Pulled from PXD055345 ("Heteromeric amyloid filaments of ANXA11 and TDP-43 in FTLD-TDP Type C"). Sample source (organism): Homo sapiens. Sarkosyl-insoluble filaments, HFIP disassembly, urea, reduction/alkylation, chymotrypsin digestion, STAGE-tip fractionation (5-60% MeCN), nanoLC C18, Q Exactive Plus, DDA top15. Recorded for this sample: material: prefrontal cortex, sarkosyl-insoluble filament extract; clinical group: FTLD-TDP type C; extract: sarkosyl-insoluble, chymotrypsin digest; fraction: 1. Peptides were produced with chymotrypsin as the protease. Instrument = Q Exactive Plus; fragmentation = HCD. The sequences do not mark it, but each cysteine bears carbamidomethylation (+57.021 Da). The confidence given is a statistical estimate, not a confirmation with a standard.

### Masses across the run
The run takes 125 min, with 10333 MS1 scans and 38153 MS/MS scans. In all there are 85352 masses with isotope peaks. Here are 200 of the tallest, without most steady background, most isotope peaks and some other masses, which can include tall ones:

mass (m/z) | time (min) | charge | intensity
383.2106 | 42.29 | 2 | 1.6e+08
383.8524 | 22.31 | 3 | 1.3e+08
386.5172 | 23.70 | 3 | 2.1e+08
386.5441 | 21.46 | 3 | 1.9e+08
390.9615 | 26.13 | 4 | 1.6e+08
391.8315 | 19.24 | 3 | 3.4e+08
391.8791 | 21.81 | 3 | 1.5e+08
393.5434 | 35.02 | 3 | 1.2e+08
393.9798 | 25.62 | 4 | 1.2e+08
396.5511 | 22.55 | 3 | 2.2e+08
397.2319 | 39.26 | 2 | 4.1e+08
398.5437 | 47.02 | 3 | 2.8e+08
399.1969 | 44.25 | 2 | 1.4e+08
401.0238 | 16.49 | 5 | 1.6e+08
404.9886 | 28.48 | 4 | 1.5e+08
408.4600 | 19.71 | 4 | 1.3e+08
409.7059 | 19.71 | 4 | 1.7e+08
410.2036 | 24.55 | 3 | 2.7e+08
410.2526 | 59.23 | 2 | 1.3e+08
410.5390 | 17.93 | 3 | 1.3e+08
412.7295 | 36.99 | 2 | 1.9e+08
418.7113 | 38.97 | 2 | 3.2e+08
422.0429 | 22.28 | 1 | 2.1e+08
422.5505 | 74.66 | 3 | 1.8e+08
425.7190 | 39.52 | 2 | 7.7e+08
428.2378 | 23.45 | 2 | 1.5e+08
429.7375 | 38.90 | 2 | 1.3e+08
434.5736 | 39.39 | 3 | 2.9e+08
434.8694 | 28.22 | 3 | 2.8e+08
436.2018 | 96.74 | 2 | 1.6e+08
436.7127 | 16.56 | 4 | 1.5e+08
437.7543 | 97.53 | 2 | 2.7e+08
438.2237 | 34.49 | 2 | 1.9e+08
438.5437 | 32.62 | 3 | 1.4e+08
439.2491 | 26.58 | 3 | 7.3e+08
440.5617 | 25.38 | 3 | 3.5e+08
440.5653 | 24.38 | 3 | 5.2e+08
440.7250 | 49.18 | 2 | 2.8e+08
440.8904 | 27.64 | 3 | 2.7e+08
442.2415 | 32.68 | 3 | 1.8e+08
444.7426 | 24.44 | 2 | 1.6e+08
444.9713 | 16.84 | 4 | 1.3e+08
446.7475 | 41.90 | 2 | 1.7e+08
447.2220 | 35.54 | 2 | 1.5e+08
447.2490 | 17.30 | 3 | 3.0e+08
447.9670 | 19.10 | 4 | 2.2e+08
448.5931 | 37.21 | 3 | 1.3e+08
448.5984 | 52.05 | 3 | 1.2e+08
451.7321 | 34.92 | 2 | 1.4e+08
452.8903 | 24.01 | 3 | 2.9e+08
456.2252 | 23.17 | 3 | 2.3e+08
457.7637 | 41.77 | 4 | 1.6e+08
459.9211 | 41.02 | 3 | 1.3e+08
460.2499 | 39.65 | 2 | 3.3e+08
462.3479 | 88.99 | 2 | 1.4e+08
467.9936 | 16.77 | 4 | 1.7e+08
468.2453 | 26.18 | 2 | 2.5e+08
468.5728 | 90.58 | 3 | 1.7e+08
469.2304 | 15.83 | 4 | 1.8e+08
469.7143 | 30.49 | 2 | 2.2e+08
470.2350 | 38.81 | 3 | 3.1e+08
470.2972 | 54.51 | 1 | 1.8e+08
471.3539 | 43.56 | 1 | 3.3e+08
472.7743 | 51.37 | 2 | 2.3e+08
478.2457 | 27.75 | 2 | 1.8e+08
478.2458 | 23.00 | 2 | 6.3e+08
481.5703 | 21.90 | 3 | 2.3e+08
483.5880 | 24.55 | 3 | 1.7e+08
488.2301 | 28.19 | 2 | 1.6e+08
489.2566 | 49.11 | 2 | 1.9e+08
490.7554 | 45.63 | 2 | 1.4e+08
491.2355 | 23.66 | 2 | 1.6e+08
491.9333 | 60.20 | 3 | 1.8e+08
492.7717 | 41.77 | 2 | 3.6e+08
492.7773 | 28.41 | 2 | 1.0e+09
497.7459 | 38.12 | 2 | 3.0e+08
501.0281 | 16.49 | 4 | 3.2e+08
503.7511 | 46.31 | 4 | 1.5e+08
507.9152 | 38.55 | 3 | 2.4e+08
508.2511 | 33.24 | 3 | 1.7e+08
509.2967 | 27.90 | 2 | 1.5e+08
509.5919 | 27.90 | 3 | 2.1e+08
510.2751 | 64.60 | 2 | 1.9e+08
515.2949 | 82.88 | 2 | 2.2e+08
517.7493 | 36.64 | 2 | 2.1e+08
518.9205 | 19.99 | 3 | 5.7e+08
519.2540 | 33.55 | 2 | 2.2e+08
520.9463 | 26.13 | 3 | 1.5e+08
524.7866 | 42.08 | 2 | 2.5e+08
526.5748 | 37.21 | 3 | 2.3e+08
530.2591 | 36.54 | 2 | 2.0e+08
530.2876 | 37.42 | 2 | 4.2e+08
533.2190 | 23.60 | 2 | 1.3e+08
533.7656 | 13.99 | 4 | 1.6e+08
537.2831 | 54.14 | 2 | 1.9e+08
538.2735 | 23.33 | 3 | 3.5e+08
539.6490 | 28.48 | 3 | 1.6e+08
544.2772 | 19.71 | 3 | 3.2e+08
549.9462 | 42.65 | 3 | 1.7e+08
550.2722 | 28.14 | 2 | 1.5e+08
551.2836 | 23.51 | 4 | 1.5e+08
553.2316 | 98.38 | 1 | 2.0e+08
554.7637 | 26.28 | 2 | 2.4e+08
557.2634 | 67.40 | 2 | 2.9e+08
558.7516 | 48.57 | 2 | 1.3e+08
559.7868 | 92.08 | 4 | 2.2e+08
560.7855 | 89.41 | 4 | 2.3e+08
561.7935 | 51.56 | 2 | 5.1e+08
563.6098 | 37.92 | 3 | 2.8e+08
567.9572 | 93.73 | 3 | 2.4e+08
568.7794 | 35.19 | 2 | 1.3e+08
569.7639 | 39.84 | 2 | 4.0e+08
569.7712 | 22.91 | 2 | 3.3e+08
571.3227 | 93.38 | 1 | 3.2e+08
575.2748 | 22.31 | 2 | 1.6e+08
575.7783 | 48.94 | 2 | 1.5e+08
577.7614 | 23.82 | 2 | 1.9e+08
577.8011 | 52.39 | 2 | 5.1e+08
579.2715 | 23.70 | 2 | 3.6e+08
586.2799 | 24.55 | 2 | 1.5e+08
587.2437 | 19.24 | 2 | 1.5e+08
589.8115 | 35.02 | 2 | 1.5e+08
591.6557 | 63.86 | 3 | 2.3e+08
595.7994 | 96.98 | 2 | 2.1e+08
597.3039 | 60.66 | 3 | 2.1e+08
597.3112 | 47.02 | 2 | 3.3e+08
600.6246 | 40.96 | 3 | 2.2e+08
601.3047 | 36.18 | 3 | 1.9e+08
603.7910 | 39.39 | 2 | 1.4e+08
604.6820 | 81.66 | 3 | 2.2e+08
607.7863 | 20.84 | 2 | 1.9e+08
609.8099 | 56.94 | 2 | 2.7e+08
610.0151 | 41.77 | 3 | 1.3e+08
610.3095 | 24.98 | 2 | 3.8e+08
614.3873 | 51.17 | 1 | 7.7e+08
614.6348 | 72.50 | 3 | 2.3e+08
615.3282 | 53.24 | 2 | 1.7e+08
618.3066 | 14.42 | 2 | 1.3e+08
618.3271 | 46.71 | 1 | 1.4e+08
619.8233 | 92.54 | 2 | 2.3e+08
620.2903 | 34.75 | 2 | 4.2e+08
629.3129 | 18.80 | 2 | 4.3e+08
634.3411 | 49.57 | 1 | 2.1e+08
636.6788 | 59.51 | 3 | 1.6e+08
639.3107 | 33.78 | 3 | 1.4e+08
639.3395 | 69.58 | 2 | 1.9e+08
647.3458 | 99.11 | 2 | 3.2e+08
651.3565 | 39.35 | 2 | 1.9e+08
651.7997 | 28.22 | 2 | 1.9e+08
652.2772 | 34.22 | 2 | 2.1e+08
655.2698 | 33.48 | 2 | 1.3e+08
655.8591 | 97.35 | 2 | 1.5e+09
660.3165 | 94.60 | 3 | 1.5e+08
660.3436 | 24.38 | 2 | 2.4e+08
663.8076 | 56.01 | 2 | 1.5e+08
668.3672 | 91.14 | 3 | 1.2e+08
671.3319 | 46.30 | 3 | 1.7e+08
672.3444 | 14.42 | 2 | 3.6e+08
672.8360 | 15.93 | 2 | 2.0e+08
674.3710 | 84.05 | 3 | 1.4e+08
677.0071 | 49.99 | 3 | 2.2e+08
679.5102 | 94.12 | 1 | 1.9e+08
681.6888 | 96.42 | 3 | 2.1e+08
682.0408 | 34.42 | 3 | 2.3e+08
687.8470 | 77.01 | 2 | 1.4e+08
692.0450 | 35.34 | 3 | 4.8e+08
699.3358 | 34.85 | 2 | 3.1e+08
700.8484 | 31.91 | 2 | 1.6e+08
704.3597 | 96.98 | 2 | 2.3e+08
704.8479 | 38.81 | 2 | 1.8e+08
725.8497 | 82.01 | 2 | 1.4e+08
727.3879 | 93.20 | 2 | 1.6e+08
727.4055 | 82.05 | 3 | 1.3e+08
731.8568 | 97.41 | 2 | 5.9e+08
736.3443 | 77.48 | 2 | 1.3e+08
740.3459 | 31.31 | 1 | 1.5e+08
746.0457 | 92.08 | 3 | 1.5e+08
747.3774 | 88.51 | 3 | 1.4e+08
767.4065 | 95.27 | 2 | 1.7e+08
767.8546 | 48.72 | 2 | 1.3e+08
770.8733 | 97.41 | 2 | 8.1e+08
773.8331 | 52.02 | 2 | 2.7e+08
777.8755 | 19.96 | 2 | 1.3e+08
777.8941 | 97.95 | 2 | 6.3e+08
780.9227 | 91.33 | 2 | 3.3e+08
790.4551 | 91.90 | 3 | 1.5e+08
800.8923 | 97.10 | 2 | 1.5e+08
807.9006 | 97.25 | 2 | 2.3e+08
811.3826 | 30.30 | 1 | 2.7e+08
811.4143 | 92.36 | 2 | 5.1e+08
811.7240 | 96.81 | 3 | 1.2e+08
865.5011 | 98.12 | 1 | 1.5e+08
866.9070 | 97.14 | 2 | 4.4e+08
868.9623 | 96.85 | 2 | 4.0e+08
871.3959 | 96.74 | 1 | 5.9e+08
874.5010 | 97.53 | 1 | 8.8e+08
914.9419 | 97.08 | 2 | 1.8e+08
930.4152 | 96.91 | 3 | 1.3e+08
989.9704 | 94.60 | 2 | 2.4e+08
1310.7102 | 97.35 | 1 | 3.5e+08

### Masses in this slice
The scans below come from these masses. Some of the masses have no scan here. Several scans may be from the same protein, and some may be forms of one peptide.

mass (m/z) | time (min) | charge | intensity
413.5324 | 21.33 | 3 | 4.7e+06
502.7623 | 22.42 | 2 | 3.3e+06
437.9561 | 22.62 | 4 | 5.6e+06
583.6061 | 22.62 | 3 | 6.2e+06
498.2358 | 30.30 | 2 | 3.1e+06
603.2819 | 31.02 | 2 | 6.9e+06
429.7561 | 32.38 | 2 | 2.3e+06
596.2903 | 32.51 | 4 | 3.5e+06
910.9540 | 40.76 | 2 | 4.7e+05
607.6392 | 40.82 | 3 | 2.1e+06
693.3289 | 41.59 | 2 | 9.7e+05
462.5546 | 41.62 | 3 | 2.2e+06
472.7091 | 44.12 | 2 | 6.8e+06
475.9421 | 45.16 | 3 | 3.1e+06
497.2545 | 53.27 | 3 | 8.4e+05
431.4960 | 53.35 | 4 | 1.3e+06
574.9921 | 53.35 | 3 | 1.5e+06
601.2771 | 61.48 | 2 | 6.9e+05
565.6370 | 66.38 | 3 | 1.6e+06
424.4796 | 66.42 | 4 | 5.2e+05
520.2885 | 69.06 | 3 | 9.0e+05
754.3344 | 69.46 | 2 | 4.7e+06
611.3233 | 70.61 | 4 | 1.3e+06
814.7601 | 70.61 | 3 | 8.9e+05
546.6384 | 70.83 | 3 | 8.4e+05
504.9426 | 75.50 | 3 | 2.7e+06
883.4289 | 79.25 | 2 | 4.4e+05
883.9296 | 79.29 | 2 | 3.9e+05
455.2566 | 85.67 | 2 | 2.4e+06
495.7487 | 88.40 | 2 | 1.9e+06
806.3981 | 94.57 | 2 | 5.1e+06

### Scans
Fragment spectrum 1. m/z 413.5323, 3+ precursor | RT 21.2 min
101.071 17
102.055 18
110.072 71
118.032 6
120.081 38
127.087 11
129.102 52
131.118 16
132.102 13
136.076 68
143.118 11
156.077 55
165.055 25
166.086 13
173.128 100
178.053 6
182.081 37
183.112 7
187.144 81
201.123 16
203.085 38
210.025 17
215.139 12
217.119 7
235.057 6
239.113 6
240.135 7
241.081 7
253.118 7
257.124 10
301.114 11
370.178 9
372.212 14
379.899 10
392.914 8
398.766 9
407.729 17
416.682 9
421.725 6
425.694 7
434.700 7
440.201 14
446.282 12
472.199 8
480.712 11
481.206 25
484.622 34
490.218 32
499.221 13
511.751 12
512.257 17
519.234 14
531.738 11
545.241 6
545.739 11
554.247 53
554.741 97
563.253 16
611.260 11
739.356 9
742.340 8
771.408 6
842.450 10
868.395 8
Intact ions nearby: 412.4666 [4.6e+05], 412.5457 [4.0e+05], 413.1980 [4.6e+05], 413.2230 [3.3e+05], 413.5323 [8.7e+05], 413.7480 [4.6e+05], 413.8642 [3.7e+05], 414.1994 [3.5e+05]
Top hit: LQEEKRECF, 0.99
Source protein: Clathrin heavy chain 1 (CLTC, Q00610)
What each peak is:
  101.07 Q immonium
  102.06 E immonium
  120.08 F immonium
  166.09 y1
  370.18 y5++
  425.69 y6-H2O++
  434.70 y6++
  490.22 y7-H2O++
  499.22 y7++
  554.25 y8-H2O++
  554.74 y8-NH3++
  563.25 y8++
  611.26 y4
  739.36 y5
  868.40 y6

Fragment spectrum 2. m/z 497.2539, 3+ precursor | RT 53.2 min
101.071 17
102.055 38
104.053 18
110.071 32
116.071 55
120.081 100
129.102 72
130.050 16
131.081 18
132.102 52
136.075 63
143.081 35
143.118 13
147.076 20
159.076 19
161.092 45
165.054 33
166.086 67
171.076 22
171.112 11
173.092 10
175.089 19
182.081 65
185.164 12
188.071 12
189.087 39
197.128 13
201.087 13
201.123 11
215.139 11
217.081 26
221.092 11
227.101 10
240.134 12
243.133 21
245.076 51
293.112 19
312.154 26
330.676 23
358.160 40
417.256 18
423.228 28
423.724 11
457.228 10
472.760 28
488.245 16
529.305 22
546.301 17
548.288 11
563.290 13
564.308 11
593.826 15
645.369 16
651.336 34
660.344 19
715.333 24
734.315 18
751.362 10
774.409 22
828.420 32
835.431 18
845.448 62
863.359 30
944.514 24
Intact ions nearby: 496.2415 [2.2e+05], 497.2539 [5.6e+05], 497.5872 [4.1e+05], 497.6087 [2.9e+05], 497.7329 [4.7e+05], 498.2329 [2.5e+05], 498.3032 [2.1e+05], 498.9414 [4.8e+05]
Top hit: STDELVAEVEKRN, 0.99
Source protein: Clathrin heavy chain 1 (CLTC, Q00610) (or a close relative)
What each peak is:
  102.06 E immonium
  161.09 a2
  171.08 b2-H2O
  189.09 b2
  358.16 int. DEL
  417.26 y3
  423.23 y7++
  457.23 int. DELV
  472.76 y8++
  529.31 y9++
  546.30 y4
  593.83 y10++
  645.37 y5
  651.34 y11++
  774.41 y6
  828.42 y7-NH3
  845.45 y7
  944.51 y8

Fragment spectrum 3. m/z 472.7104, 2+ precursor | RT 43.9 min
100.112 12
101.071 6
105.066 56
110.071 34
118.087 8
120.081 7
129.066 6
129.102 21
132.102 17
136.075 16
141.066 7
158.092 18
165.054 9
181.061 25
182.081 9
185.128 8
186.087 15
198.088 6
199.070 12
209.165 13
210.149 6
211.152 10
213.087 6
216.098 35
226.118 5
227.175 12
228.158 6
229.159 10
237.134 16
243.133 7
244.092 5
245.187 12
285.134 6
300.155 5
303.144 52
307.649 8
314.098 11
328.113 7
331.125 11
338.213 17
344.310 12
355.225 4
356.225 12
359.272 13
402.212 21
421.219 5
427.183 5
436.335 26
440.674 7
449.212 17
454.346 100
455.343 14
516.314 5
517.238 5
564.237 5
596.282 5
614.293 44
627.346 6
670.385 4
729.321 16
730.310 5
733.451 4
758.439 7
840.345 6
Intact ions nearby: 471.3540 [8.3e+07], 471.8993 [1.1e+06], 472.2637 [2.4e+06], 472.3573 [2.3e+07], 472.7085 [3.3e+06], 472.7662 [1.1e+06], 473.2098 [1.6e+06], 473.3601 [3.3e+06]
Top hit: SQDPDVHF, 0.95
Source protein: Clathrin heavy chain 1 (CLTC, Q00610)
What each peak is:
  101.07 Q immonium
  110.07 H immonium
  120.08 F immonium
  198.09 b2-H2O
  199.07 b2-NH3
  216.10 b2
  285.13 y2-H2O
  303.14 y2
  307.65 y5++
  314.10 b3-NH3
  328.11 int. DPD
  331.13 b3
  402.21 y3
  427.18 int. DPDV
  449.21 int. PDVH
  517.24 y4
  596.28 y5-H2O
  614.29 y5
  729.32 y6
  840.35 y7-NH3

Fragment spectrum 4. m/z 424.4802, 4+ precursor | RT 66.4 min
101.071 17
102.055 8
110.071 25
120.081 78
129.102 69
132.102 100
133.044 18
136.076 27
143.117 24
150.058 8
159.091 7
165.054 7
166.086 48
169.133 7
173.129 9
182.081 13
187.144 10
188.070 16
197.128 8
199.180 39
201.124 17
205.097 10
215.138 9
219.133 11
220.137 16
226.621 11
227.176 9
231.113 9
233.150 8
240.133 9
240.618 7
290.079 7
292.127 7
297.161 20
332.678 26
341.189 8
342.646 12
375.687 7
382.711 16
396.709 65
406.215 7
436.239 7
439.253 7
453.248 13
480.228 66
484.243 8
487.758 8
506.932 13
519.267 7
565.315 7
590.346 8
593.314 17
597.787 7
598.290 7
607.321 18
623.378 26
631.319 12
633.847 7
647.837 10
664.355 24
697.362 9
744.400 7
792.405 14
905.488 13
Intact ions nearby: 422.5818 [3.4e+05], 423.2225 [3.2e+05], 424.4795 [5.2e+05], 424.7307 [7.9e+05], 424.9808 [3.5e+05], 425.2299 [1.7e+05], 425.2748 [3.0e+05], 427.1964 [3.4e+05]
Top hit: DRAHIAQLCEKAGLL, 0.99
Source protein: Clathrin heavy chain 1 (CLTC, Q00610) (or a close relative)
What each peak is:
  101.07 Q immonium
  102.06 E immonium
  110.07 H immonium
  132.10 y1
  133.04 C(cam) immonium
  227.18 y2-H2O
  240.62 b4++
  297.16 b5++
  332.68 b6++
  396.71 b7++
  453.25 b8++
  480.23 b4
  484.24 b13+++
  565.32 a5
  593.31 b5
  597.79 b10++
  598.29 b10++ isotope
  664.36 b6
  697.36 b12++
  792.41 b7
  905.49 b8

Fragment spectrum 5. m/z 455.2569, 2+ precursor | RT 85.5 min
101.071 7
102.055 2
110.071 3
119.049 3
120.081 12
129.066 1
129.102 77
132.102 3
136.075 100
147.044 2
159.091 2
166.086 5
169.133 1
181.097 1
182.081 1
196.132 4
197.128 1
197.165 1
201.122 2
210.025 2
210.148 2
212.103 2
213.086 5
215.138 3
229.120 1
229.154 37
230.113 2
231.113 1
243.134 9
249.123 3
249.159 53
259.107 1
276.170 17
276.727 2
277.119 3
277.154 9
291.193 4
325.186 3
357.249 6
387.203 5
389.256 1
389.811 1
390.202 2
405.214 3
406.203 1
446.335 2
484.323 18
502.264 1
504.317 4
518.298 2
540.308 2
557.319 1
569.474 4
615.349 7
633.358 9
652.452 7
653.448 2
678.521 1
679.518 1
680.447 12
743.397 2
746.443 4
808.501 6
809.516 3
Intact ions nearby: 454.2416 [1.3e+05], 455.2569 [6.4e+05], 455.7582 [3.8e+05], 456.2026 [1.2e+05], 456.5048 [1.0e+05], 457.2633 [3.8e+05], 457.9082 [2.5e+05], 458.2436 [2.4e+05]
Top hit: YLEFKPL, 0.99
Source protein: Clathrin heavy chain 1 (CLTC, Q00610)
What each peak is:
  102.06 E immonium
  120.08 F immonium
  132.10 y1
  136.08 Y immonium
  215.14 int. LE-CO
  229.15 y2
  243.13 int. LE
  249.12 int. EF-CO
  249.16 a2
  259.11 int. EF-H2O
  276.17 int. FK
  277.12 int. EF
  277.15 b2
  357.25 y3
  387.20 int. EFK-H2O
  390.20 int. LEF
  405.21 int. EFK
  502.26 int. EFKP
  504.32 y4
  518.30 int. LEFK
  615.35 y5-H2O
  633.36 y5
  746.44 y6

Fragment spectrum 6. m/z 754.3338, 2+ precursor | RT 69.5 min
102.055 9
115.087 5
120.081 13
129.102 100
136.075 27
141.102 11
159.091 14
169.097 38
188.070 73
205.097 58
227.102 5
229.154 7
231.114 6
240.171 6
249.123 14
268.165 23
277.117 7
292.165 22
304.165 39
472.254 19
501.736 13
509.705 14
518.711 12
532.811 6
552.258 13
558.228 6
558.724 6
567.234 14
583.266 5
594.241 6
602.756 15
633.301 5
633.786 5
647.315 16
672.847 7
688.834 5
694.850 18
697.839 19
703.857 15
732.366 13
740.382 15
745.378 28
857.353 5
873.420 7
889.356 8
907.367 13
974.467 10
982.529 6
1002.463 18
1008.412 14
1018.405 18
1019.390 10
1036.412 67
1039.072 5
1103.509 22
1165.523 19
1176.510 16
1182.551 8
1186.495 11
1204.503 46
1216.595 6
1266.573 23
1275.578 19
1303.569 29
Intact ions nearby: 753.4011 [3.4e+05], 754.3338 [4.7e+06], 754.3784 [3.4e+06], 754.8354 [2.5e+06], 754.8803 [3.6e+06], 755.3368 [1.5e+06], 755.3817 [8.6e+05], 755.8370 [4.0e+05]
Top hit: EFAERCNEPAVW, 0.99
Source protein: Clathrin heavy chain 1 (CLTC, Q00610) (or a close relative)
What each peak is:
  102.06 a1
  120.08 F immonium
  141.10 int. PA-CO
  159.09 W immonium
  169.10 int. PA
  205.10 y1
  227.10 int. EP
  249.12 a2
  268.17 int. PAV
  277.12 b2
  304.17 y2
  472.25 y4
  509.71 b8-H2O++
  518.71 b8++
  558.23 b9-H2O++
  558.72 b9-NH3++
  567.23 b9++
  594.24 b10-NH3++
  602.76 b10++
  633.30 b5
  857.35 y7-H2O
  889.36 b7-H2O
  907.37 b7
  1008.41 a8
  1018.41 b8-H2O
  1019.39 b8-NH3
  1036.41 b8
  1176.51 a10
  1186.50 b10-H2O
  1204.50 b10
  1275.58 a11
  1303.57 b11

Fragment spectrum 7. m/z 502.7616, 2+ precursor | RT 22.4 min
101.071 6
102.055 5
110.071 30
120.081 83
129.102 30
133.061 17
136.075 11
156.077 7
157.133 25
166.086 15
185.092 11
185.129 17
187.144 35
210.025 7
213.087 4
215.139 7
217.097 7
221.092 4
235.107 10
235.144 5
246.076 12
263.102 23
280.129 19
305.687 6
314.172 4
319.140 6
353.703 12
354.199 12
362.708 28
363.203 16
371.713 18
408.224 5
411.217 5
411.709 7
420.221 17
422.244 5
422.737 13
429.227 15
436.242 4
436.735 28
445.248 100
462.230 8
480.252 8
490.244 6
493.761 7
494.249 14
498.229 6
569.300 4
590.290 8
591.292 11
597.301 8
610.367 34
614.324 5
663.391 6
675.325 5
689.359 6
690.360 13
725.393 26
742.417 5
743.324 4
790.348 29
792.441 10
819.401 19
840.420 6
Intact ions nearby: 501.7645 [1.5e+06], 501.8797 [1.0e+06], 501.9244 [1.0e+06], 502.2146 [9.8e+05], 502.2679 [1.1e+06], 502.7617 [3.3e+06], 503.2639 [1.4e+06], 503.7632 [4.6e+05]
Top hit: DPERVKNF, 0.95
Source protein: Clathrin heavy chain 1 (CLTC, Q00610)
What each peak is:
  102.06 E immonium
  120.08 F immonium
  166.09 y1
  185.09 a2
  213.09 b2
  263.10 y2-NH3
  280.13 y2
  354.20 b6-H2O++
  363.20 b6++
  408.22 y3
  411.22 b7-H2O++
  411.71 b7-NH3++
  420.22 b7++
  436.24 y7-H2O++
  436.74 y7-NH3++
  445.25 y7++
  493.76 p-H2O++
  494.25 p-NH3++
  498.23 b4
  569.30 a5
  597.30 b5
  610.37 int. PERVK
  663.39 y5
  725.39 b6
  792.44 y6

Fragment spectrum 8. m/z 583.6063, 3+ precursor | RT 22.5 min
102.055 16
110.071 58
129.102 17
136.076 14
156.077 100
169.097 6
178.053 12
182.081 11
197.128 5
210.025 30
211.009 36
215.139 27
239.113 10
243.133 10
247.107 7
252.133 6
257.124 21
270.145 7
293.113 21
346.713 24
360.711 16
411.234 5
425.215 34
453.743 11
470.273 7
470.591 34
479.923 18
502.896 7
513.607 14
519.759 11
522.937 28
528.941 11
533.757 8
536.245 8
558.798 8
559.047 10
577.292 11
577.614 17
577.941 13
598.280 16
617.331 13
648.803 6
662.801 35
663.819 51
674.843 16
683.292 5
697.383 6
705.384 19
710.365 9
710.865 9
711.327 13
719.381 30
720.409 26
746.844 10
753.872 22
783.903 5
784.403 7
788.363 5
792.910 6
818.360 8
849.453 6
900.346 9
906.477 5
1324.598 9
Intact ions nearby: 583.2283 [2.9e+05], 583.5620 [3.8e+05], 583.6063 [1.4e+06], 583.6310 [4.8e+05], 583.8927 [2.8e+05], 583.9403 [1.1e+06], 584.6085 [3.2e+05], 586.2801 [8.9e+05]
Top hit: LEARIHEGCEEPATH, 0.99
Source protein: Clathrin heavy chain 1 (CLTC, Q00610)
What each peak is:
  102.06 E immonium
  110.07 H immonium
  156.08 y1
  169.10 int. PA
  215.14 a2
  239.11 y2-H2O
  243.13 b2
  252.13 int. PAT-H2O
  257.12 y2
  270.15 int. PAT
  360.71 b6++
  425.22 y4
  453.74 b8++
  470.27 b4
  502.90 y13+++
  533.76 b9++
  536.25 y5-H2O
  598.28 b10++
  662.80 b11++
  683.29 y6
  711.33 b12++
  720.41 b6
  746.84 b13++
  788.36 b14-H2O++
  818.36 y14++
  849.45 b7
  900.35 y8
  906.48 b8
  1324.60 b11

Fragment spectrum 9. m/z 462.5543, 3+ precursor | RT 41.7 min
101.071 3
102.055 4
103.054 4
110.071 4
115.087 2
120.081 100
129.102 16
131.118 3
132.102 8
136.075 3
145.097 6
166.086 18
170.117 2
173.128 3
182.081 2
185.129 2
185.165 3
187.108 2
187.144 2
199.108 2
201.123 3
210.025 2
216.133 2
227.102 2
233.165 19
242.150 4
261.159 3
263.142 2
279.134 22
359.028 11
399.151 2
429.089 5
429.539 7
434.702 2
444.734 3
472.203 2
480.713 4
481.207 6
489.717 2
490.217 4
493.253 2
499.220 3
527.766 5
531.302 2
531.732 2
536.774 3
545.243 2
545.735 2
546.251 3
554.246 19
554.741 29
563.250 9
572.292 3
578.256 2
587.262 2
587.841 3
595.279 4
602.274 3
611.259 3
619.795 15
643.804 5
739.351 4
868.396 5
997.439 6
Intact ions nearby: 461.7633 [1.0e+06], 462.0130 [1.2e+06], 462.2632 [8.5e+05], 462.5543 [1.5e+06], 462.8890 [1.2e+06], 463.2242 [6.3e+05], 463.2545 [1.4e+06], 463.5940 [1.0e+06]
Against scan 1, this peptide measures about 147.07 Da heavier. The peaks in common include scan 1's y1, y4, y5, y6, y6++, y7++ and y8++.
Top hit: FLQEEKRECF, 0.99
Source protein: Clathrin heavy chain 1 (CLTC, Q00610)
What each peak is:
  101.07 Q immonium
  102.06 E immonium
  120.08 F immonium
  166.09 y1
  233.17 a2
  242.15 int. LQ
  261.16 b2
  434.70 y6++
  490.22 y7-H2O++
  499.22 y7++
  554.25 y8-H2O++
  554.74 y8-NH3++
  563.25 y8++
  602.27 b9-NH3++
  611.26 y4
  619.80 y9++
  739.35 y5
  868.40 y6
  997.44 y7

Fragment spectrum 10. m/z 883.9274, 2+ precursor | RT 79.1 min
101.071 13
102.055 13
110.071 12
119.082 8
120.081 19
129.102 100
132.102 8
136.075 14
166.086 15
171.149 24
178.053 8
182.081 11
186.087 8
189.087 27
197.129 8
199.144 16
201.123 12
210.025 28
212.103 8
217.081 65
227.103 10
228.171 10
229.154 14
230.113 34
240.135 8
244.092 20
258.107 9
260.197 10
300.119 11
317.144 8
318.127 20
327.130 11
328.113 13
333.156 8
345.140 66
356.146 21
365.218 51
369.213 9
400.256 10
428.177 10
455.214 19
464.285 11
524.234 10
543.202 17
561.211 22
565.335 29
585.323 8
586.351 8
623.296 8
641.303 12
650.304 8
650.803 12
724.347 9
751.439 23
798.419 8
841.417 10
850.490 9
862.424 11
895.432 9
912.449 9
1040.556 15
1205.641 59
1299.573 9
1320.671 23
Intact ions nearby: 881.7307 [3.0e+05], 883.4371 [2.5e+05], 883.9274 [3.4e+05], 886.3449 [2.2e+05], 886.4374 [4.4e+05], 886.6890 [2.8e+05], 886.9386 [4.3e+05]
Top hit: SETQDPEEVSVTVKAF with an M+1 precursor, 0.99
Source protein: Clathrin heavy chain 1 (CLTC, Q00610)
What each peak is:
  101.07 Q immonium
  102.06 E immonium
  120.08 F immonium
  166.09 y1
  189.09 a2
  217.08 b2
  300.12 b3-H2O
  318.13 b3
  327.13 int. TQD-H2O
  345.14 int. TQD
  356.15 int. PEE
  365.22 y3
  400.26 int. TVKA
  428.18 b4-H2O
  455.21 int. PEEV
  464.29 y4
  543.20 b5-H2O
  561.21 b5
  565.34 y5
  751.44 y7
  850.49 y8
  1205.64 y11
  1320.67 y12

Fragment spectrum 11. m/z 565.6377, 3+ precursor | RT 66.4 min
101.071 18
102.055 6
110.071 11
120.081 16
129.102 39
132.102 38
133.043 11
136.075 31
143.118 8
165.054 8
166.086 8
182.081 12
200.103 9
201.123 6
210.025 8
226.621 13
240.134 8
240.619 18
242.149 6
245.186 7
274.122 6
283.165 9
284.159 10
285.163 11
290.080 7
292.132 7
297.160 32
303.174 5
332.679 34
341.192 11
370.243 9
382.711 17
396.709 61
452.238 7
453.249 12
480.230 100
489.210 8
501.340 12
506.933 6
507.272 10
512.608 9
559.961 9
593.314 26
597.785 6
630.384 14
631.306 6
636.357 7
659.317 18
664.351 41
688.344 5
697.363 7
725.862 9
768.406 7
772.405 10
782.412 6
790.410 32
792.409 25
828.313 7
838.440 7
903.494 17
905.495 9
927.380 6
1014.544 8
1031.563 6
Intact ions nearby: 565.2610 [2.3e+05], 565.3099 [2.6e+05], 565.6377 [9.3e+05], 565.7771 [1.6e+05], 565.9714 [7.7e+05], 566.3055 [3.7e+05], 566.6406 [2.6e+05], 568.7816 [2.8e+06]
Same neutral mass as scan 4, in a different charge state and at about the same time. Shared peaks include scan 4's b6, b6++, b7, b7++, b8, b8++, b10++ and y1.
Top hit: DRAHIAQLCEKAGLL, 0.99
Source protein: Clathrin heavy chain 1 (CLTC, Q00610) (or a close relative)
What each peak is:
  101.07 Q immonium
  102.06 E immonium
  110.07 H immonium
  132.10 y1
  133.04 C(cam) immonium
  200.10 int. AQ
  240.62 b4++
  242.15 int. QL
  245.19 y2
  274.12 int. LC
  290.08 int. CE
  297.16 b5++
  332.68 b6++
  370.24 int. KAGL
  396.71 b7++
  452.24 a4
  453.25 b8++
  480.23 b4
  489.21 int. CEKA
  501.34 y5
  507.27 y9-H2O++
  559.96 p-NH3+++
  593.31 b5
  597.79 b10++
  630.38 y6
  636.36 a6
  664.35 b6
  688.34 b12-H2O++
  725.86 b13++
  772.41 y7-H2O
  782.41 b14++
  790.41 y7
  792.41 b7
  903.49 y8
  905.50 b8

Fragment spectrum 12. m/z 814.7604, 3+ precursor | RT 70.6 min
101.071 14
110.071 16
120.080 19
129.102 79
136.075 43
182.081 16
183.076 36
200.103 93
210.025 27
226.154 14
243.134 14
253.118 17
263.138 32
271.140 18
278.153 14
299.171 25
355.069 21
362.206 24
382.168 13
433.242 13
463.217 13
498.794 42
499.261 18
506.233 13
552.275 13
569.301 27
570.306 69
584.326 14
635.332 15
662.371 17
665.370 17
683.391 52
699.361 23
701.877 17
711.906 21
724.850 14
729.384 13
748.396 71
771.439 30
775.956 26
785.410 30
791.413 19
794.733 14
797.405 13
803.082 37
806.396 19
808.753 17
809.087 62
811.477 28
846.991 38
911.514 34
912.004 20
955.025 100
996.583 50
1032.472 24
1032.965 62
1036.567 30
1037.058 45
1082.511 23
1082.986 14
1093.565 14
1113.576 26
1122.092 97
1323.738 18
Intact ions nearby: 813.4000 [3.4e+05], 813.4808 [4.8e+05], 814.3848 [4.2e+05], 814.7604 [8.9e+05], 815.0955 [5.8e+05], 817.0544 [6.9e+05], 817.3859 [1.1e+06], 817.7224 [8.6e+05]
Top hit: AQGNYSEAAKVAANAPKGILRTPD, 0.99
Source protein: Clathrin heavy chain 1 (CLTC, Q00610)
What each peak is:
  101.07 Q immonium
  136.08 Y immonium
  183.08 b2-NH3
  200.10 b2
  226.15 int. PK
  498.79 y9++
  662.37 y13++
  711.91 y14++
  748.40 y22+++
  771.44 y7
  775.96 y15++
  808.75 p-H2O+++
  809.09 p-NH3+++
  811.48 y16++
  846.99 y17++
  911.51 y18++
  955.03 y19++
  996.58 y9
  1036.57 y20++
  1113.58 y22-NH3++
  1122.09 y22++
  1323.74 y13

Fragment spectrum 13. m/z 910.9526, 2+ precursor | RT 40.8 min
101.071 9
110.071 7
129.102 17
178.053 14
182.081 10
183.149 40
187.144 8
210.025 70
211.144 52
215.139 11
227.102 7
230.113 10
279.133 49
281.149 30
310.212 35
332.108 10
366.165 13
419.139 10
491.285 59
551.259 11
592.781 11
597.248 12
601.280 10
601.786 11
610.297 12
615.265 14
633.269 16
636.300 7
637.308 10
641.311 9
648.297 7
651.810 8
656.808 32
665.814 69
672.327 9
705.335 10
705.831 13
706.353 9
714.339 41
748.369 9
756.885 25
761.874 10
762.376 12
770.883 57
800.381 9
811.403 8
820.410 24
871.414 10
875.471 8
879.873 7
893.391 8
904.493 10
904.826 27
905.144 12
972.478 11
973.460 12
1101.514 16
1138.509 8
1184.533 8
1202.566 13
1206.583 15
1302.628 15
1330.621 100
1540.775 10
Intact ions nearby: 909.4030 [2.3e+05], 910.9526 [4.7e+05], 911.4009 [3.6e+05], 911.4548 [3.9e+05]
Top hit: RKEEEQATETQPIVY, 0.99
Source protein: Clathrin heavy chain 1 (CLTC, Q00610)
What each peak is:
  101.07 Q immonium
  182.08 y1
  183.15 int. PI-CO
  211.14 int. PI
  230.11 int. TQ
  281.15 y2
  310.21 int. PIV
  491.29 y4
  551.26 b9++
  592.78 b10-H2O++
  601.79 b10++
  656.81 b11-H2O++
  665.81 b11++
  672.33 b5
  705.34 b12-H2O++
  705.83 b12-NH3++
  714.34 b12++
  761.87 b13-H2O++
  762.38 b13-NH3++
  770.88 b13++
  800.38 b6
  811.40 b14-H2O++
  820.41 b14++
  871.41 b7
  972.48 b8
  1101.51 b9
  1184.53 b10-H2O
  1202.57 b10
  1302.63 a11
  1330.62 b11
  1540.78 b13

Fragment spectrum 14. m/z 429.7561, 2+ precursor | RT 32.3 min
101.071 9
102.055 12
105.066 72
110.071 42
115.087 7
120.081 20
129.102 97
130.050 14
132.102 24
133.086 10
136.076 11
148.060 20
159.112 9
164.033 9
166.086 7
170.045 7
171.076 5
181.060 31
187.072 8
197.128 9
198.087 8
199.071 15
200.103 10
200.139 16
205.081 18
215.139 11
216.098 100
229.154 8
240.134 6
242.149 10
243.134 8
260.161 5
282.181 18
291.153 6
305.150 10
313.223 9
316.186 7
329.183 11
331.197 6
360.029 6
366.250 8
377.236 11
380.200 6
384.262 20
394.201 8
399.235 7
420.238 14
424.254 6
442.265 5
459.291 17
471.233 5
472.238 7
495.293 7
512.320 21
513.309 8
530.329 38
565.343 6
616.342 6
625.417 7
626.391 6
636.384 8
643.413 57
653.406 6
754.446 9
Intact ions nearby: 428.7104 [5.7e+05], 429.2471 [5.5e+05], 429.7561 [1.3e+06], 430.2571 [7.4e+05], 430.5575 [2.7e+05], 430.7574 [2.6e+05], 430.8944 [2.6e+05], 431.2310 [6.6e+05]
Top hit: SQLAKAQL, 0.99
Source protein: Clathrin heavy chain 1 (CLTC, Q00610)
What each peak is:
  101.07 Q immonium
  132.10 y1
  198.09 b2-H2O
  199.07 b2-NH3
  216.10 b2
  242.15 y2-H2O
  243.13 y2-NH3
  260.16 y2
  313.22 int. LAK
  329.18 b3
  331.20 y3
  384.26 int. LAKA
  399.24 int. AKAQ
  442.27 y4-NH3
  459.29 y4
  530.33 y5
  626.39 y6-NH3
  643.41 y6
  754.45 y7-NH3

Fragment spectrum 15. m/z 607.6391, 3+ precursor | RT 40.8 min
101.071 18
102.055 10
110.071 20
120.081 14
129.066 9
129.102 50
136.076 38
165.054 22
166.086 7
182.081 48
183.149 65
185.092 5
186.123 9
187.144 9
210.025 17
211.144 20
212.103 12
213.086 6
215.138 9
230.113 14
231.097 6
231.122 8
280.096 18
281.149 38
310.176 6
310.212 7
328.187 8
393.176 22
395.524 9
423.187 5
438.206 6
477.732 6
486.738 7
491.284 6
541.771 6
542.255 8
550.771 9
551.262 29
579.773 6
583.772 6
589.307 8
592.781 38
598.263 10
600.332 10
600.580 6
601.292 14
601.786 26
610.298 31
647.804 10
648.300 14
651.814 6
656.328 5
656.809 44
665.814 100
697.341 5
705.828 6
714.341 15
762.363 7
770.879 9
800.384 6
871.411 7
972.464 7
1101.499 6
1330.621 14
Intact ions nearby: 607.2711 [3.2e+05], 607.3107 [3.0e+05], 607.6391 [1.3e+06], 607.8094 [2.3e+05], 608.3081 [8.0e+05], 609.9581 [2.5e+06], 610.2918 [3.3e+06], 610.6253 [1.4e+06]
The same neutral mass as scan 13, in a different charge state and at about the same time. Shared peaks include scan 13's b10++, b11, b11++, b12++, b13++, y1, y2 and y4.
Top hit: RKEEEQATETQPIVY, 0.98
Source protein: Clathrin heavy chain 1 (CLTC, Q00610)
What each peak is:
  101.07 Q immonium
  102.06 E immonium
  136.08 Y immonium
  182.08 y1
  183.15 int. PI-CO
  211.14 int. PI
  212.10 int. TQ-H2O
  213.09 int. TE-H2O
  230.11 int. TQ
  231.10 int. TE
  281.15 y2
  310.21 int. PIV
  477.73 b8-H2O++
  486.74 b8++
  491.28 y4
  542.26 b9-H2O++
  551.26 b9++
  592.78 b10-H2O++
  601.79 b10++
  656.81 b11-H2O++
  665.81 b11++
  705.83 b12-NH3++
  714.34 b12++
  762.36 b13-NH3++
  770.88 b13++
  800.38 b6
  871.41 b7
  972.46 b8
  1101.50 b9
  1330.62 b11

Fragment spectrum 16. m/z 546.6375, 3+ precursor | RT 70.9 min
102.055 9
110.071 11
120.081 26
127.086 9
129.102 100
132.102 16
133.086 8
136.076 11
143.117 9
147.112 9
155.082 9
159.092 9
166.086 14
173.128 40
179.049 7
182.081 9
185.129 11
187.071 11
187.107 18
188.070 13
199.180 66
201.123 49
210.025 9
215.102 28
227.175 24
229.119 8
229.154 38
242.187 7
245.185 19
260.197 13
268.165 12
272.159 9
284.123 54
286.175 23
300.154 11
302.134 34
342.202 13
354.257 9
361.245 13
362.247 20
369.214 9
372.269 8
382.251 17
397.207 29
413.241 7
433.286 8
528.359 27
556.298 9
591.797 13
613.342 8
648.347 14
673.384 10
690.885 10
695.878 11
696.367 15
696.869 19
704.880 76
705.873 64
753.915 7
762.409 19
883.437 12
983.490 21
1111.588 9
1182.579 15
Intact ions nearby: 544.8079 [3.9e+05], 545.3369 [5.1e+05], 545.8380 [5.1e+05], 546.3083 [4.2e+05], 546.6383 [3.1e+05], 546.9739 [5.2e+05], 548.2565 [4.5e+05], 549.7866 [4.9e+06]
Top hit: LLDALKNNRPSEGPL with an M+1 precursor, 0.99
Source protein: Clathrin heavy chain 1 (CLTC, Q00610)
What each peak is:
  102.06 E immonium
  132.10 y1
  199.18 a2
  227.18 b2
  229.15 y2
  268.17 y3-H2O
  284.12 int. EGP
  286.18 y3
  300.15 int. LDA
  342.20 b3
  397.21 y4-H2O
  413.24 b4
  556.30 y10++
  648.35 y12++
  695.88 b13-H2O++
  696.37 b13-NH3++
  696.87 y13-H2O++
  704.88 b13++
  705.87 y13++
  762.41 y14++
  983.49 y9
  1111.59 y10

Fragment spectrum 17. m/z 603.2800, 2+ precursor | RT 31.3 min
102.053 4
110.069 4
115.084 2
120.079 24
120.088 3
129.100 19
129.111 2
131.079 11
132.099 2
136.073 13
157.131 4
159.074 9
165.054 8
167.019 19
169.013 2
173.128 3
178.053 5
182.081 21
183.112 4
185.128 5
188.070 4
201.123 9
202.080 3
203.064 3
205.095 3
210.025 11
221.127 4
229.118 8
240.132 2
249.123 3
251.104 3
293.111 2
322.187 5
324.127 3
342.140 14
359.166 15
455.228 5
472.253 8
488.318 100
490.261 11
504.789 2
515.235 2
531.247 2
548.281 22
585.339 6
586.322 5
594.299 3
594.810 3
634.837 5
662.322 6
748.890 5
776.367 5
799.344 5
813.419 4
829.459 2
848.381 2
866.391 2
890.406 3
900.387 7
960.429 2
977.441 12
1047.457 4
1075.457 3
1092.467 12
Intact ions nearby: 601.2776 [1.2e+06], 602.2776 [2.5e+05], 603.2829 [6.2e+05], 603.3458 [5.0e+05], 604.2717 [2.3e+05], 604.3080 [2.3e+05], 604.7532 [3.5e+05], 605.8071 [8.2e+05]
Top hit: IDSNNNPERF, 0.99
Source protein: Clathrin heavy chain 1 (CLTC, Q00610)
What each peak is:
  102.05 E immonium
  120.08 F immonium
  201.12 a2
  229.12 b2
  322.19 y2
  548.28 y4
  662.32 y5
  776.37 y6
  890.41 y7
  977.44 y8
  1092.47 y9

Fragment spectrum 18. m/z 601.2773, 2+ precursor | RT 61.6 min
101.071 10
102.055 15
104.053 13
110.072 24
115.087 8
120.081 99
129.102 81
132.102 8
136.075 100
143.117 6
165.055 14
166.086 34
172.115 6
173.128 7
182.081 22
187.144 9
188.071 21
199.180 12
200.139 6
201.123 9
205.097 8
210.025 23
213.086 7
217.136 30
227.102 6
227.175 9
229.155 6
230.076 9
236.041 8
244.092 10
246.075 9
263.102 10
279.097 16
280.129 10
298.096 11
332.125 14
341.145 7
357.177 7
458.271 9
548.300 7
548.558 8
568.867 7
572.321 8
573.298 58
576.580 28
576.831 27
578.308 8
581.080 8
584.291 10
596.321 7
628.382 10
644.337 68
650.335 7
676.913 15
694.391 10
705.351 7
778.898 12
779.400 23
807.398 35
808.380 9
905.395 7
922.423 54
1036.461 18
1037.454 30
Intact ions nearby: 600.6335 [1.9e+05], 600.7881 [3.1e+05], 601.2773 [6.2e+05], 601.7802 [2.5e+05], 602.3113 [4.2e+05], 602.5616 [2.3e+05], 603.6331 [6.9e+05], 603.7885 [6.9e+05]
Top hit: RTSIDAYDNF, 0.99
Source protein: Clathrin heavy chain 1 (CLTC, Q00610)
What each peak is:
  120.08 F immonium
  136.08 Y immonium
  166.09 y1
  173.13 int. SI-CO
  201.12 int. SI
  230.08 int. DN
  263.10 y2-NH3
  279.10 int. YD
  280.13 y2
  458.27 b4
  573.30 b5
  644.34 b6
  779.40 a7
  807.40 b7
  905.40 b8-NH3
  922.42 b8
  1036.46 b9

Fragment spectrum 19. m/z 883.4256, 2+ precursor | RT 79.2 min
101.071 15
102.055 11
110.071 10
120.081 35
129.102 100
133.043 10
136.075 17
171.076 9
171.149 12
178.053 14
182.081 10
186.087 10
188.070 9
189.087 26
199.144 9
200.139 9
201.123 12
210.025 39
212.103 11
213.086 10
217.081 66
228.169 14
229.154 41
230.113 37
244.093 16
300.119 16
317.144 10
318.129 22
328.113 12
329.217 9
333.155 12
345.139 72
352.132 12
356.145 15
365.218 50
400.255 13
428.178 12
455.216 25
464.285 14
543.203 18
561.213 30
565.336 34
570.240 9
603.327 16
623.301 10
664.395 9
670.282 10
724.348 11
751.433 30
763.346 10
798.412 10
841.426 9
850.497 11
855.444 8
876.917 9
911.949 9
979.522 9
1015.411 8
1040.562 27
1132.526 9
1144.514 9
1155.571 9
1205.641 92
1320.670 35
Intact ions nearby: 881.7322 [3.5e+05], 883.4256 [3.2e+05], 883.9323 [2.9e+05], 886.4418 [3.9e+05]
Top hit: SETQDPEEVSVTVKAF, 0.99
Source protein: Clathrin heavy chain 1 (CLTC, Q00610)
What each peak is:
  101.07 Q immonium
  102.06 E immonium
  120.08 F immonium
  189.09 a2
  200.14 int. KA
  201.12 int. VT
  212.10 int. TQ-H2O
  213.09 int. DP
  217.08 b2
  228.17 int. VK
  230.11 int. TQ
  244.09 int. QD
  300.12 b3-H2O
  318.13 b3
  329.22 int. TVK
  345.14 int. TQD
  356.15 int. PEE
  365.22 y3
  400.26 int. TVKA
  428.18 b4-H2O
  455.22 int. PEEV
  464.29 y4
  543.20 b5-H2O
  561.21 b5
  565.34 y5
  603.33 y11++
  664.40 y6
  751.43 y7
  850.50 y8
  1015.41 b9
  1205.64 y11
  1320.67 y12

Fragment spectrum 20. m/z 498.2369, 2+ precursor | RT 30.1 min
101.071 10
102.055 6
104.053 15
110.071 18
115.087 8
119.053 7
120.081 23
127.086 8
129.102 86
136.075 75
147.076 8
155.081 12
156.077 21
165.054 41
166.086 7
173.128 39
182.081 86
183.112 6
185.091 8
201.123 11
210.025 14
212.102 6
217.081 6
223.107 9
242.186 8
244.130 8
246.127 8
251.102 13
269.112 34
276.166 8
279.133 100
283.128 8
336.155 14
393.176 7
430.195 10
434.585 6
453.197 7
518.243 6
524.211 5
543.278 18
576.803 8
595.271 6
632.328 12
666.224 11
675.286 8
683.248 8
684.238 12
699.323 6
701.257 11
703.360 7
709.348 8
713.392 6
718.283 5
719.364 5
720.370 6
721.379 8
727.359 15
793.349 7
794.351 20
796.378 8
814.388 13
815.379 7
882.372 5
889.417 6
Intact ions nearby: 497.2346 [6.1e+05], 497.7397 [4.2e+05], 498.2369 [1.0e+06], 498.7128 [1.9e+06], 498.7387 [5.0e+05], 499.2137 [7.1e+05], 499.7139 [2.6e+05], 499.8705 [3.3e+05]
Top hit: IKADDPSSY, 0.99
Source protein: Clathrin heavy chain 1 (CLTC, Q00610)
What each peak is:
  136.08 Y immonium
  182.08 y1
  242.19 b2
  251.10 y2-H2O
  269.11 y2
  430.20 int. KADD
  453.20 y4
  543.28 b5
  683.25 y6
  709.35 b7-H2O
  727.36 b7
  796.38 b8-H2O
  814.39 b8

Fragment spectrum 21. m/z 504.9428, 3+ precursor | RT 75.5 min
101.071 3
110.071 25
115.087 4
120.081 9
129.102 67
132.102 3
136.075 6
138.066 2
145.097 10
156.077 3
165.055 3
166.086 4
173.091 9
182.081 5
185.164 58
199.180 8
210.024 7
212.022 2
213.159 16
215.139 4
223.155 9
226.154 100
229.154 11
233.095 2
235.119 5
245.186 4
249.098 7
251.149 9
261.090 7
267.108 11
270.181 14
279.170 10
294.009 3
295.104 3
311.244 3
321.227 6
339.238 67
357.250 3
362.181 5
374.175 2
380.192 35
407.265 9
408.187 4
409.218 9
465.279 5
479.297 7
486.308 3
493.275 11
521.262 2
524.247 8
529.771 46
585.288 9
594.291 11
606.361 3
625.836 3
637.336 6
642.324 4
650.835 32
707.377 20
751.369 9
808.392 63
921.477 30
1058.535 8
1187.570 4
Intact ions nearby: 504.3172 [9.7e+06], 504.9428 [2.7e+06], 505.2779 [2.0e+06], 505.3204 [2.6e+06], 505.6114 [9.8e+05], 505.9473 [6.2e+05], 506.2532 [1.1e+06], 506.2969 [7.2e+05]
Top hit: VLIEHIGNLDRAY, 0.99
Source protein: Clathrin heavy chain 1 (CLTC, Q00610) (or a close relative)
What each peak is:
  110.07 H immonium
  136.08 Y immonium
  182.08 y1
  185.16 a2
  213.16 b2
  223.16 int. HI-CO
  249.10 int. EH-H2O
  251.15 int. HI
  267.11 int. EH
  362.18 int. IEH-H2O
  380.19 int. IEH
  409.22 y3
  493.28 int. LIEH
  521.26 y9-NH3++
  524.25 y4
  529.77 y9++
  585.29 y10-H2O++
  594.29 y10++
  642.32 y11-NH3++
  650.84 y11++
  707.38 y12++
  751.37 y6
  808.39 y7
  921.48 y8
  1058.54 y9
  1187.57 y10

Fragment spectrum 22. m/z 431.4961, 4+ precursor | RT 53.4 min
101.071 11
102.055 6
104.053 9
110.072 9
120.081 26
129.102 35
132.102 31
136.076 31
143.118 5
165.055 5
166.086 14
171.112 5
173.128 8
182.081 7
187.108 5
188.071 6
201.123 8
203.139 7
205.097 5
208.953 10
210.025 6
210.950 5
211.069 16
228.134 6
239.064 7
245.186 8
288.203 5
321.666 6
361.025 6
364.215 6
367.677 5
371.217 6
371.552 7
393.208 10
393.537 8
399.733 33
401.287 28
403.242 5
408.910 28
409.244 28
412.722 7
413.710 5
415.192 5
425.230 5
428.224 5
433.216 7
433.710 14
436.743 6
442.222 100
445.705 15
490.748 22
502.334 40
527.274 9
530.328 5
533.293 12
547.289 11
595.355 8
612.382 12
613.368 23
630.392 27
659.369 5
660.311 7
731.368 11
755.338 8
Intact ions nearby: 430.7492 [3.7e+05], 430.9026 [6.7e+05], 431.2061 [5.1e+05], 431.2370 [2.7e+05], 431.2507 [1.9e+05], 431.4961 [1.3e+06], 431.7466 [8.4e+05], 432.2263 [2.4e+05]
Top hit: KNNRPSEGPLQTRLL, 0.99
Source protein: Clathrin heavy chain 1 (CLTC, Q00610)
What each peak is:
  101.07 Q immonium
  102.06 E immonium
  132.10 y1
  245.19 y2
  401.29 y3
  413.71 b7++
  433.22 b8-H2O++
  433.71 b8-NH3++
  442.22 b8++
  490.75 b9++
  502.33 y4
  547.29 b10++
  612.38 y5-H2O
  613.37 y5-NH3
  630.39 y5

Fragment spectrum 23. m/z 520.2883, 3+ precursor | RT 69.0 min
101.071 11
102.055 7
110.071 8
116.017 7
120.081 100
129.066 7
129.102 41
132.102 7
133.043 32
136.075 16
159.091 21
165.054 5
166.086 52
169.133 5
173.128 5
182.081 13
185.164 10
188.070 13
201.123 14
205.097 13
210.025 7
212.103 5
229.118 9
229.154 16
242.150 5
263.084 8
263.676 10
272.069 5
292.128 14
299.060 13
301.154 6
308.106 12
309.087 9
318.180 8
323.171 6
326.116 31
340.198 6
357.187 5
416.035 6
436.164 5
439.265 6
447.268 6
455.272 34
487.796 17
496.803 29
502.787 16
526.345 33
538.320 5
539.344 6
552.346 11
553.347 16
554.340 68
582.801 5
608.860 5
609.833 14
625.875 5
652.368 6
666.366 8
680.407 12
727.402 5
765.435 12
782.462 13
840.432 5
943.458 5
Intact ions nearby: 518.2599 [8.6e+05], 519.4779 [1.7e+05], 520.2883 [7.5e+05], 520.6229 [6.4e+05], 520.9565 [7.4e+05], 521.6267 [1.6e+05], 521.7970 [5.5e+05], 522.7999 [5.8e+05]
Top hit: LRANVPNKVIQCF, 0.99
Source protein: Clathrin heavy chain 1 (CLTC, Q00610)
What each peak is:
  101.07 Q immonium
  120.08 F immonium
  133.04 C(cam) immonium
  166.09 y1
  212.10 int. PN
  242.15 int. IQ
  308.11 y2-H2O
  326.12 y2
  340.20 int. PNK
  436.16 y3-H2O
  439.27 int. VPNK
  447.27 b8++
  455.27 b4
  487.80 b9-H2O++
  496.80 b9++
  526.35 a5
  552.35 int. PNKVI
  553.35 b10++
  554.34 b5
  608.86 b11-NH3++
  680.41 int. PNKVIQ
  765.44 b7

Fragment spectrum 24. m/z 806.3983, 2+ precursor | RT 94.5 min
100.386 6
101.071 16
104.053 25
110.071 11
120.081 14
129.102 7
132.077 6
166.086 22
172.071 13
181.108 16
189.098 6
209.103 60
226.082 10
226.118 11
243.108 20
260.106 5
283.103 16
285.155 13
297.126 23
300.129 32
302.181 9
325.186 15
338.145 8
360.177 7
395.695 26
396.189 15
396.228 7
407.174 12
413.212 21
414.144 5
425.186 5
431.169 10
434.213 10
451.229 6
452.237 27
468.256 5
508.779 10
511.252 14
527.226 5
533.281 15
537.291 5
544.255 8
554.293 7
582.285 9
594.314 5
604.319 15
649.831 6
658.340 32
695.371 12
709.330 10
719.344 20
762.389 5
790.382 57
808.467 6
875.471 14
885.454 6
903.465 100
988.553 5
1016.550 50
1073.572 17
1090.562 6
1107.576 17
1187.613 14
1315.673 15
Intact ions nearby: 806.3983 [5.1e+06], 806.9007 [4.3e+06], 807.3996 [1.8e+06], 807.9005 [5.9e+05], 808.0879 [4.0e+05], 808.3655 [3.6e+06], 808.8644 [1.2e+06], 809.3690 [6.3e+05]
Top hit: HAPQVADAILGNQMF, 0.99
Source protein: Clathrin heavy chain 1 (CLTC, Q00610)
What each peak is:
  101.07 Q immonium
  104.05 M immonium
  110.07 H immonium
  120.08 F immonium
  166.09 y1
  172.07 int. GN
  181.11 a2
  209.10 b2
  226.12 int. PQ
  243.11 int. NQ
  260.11 int. QM
  285.16 int. LGN
  297.13 y2
  300.13 int. GNQ
  325.19 int. PQV
  360.18 b7++
  395.70 b8++
  407.17 y3-H2O
  413.21 int. LGNQ
  425.19 y3
  431.17 int. GNQM
  434.21 b4
  452.24 b9++
  508.78 b10++
  511.25 int. PQVAD
  533.28 b5
  537.29 b11++
  582.29 int. PQVADA
  594.31 b12++
  604.32 b6
  649.83 b13-NH3++
  658.34 b13++
  709.33 y6
  719.34 b7
  762.39 a8
  790.38 b8
  875.47 a9
  885.45 b9-H2O
  903.47 b9
  988.55 a10
  1016.55 b10
  1073.57 b11
  1187.61 b12
  1315.67 b13

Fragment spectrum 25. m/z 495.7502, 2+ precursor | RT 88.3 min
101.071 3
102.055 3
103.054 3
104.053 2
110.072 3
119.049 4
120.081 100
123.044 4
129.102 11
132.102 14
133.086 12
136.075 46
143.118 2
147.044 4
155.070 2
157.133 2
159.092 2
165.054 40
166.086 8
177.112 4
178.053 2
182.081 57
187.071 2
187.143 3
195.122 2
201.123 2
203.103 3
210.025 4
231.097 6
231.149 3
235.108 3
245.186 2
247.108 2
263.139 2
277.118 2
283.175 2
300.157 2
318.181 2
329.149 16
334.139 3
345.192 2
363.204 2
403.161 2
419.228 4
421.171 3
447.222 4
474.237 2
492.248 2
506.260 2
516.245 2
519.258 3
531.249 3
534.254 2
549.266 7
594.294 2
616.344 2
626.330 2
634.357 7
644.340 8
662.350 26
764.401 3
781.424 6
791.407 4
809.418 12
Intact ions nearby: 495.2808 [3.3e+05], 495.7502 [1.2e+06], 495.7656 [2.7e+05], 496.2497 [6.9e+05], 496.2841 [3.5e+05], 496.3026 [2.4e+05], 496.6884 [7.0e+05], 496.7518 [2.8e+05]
Top hit: KSFEGLFY, 0.99
Source protein: Clathrin heavy chain 1 (CLTC, Q00610)
What each peak is:
  102.06 E immonium
  120.08 F immonium
  136.08 Y immonium
  182.08 y1
  187.07 int. EG
  235.11 int. SF
  277.12 int. FE
  300.16 int. EGL
  318.18 int. GLF
  329.15 y2
  334.14 int. FEG
  345.19 b3-H2O
  363.20 b3
  421.17 int. SFEG
  447.22 int. FEGL
  474.24 b4-H2O
  492.25 b4
  549.27 b5
  634.36 a6
  644.34 b6-H2O
  662.35 b6
  781.42 a7
  791.41 b7-H2O
  809.42 b7

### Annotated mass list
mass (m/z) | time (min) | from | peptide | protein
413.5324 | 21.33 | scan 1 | LQEEKRECF | CLTC
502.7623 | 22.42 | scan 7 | DPERVKNF | CLTC
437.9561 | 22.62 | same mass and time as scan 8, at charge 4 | LEARIHEGCEEPATH | CLTC
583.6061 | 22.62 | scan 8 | LEARIHEGCEEPATH | CLTC
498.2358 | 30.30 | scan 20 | IKADDPSSY | CLTC
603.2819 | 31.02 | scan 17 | IDSNNNPERF | CLTC
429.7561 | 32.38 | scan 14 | SQLAKAQL | CLTC
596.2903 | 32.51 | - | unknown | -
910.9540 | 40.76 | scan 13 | RKEEEQATETQPIVY | CLTC
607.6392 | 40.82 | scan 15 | RKEEEQATETQPIVY | CLTC
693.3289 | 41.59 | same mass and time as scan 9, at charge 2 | FLQEEKRECF | CLTC
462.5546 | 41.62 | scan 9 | FLQEEKRECF | CLTC
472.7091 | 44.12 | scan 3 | SQDPDVHF | CLTC
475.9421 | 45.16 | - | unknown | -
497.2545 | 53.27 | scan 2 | STDELVAEVEKRN | CLTC (or a close relative)
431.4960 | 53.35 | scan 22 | KNNRPSEGPLQTRLL | CLTC
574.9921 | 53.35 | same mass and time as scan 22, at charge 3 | KNNRPSEGPLQTRLL | CLTC
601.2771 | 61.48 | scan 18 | RTSIDAYDNF | CLTC
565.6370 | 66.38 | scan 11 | DRAHIAQLCEKAGLL | CLTC (or a close relative)
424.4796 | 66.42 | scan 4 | DRAHIAQLCEKAGLL | CLTC (or a close relative)
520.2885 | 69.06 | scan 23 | LRANVPNKVIQCF | CLTC
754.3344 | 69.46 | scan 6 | EFAERCNEPAVW | CLTC (or a close relative)
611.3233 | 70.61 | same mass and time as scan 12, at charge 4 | AQGNYSEAAKVAANAPKGILRTPD | CLTC
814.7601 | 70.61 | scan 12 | AQGNYSEAAKVAANAPKGILRTPD | CLTC
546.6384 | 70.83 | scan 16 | LLDALKNNRPSEGPL with an M+1 precursor | CLTC
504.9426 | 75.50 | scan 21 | VLIEHIGNLDRAY | CLTC (or a close relative)
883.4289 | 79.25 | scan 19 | SETQDPEEVSVTVKAF | CLTC
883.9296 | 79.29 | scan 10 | SETQDPEEVSVTVKAF with an M+1 precursor | CLTC
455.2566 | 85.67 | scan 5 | YLEFKPL | CLTC
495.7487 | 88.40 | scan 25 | KSFEGLFY | CLTC
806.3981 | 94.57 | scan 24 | HAPQVADAILGNQMF | CLTC

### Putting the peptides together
- Scans 1, 2, 3, 4, 5, 6, 7, 8, 9, 10, 11, 12, 13, 14, 15, 16, 17, 18, 19, 20, 21, 22, 23, 24 and 25: 22 peptides of Clathrin heavy chain 1 (CLTC, Q00610). These scans cover residues 373-396, 480-492, 566-585, 591-605, 609-623, 706-713, 722-729, 755-762, 841-853, 862-876, 884-893, 980-995, 1084-1116, 1129-1137, 1411-1417, 1481-1490, 1557-1566 and 1620-1634 of its 1675 residues. 4 of the peptides could also come from a close relative.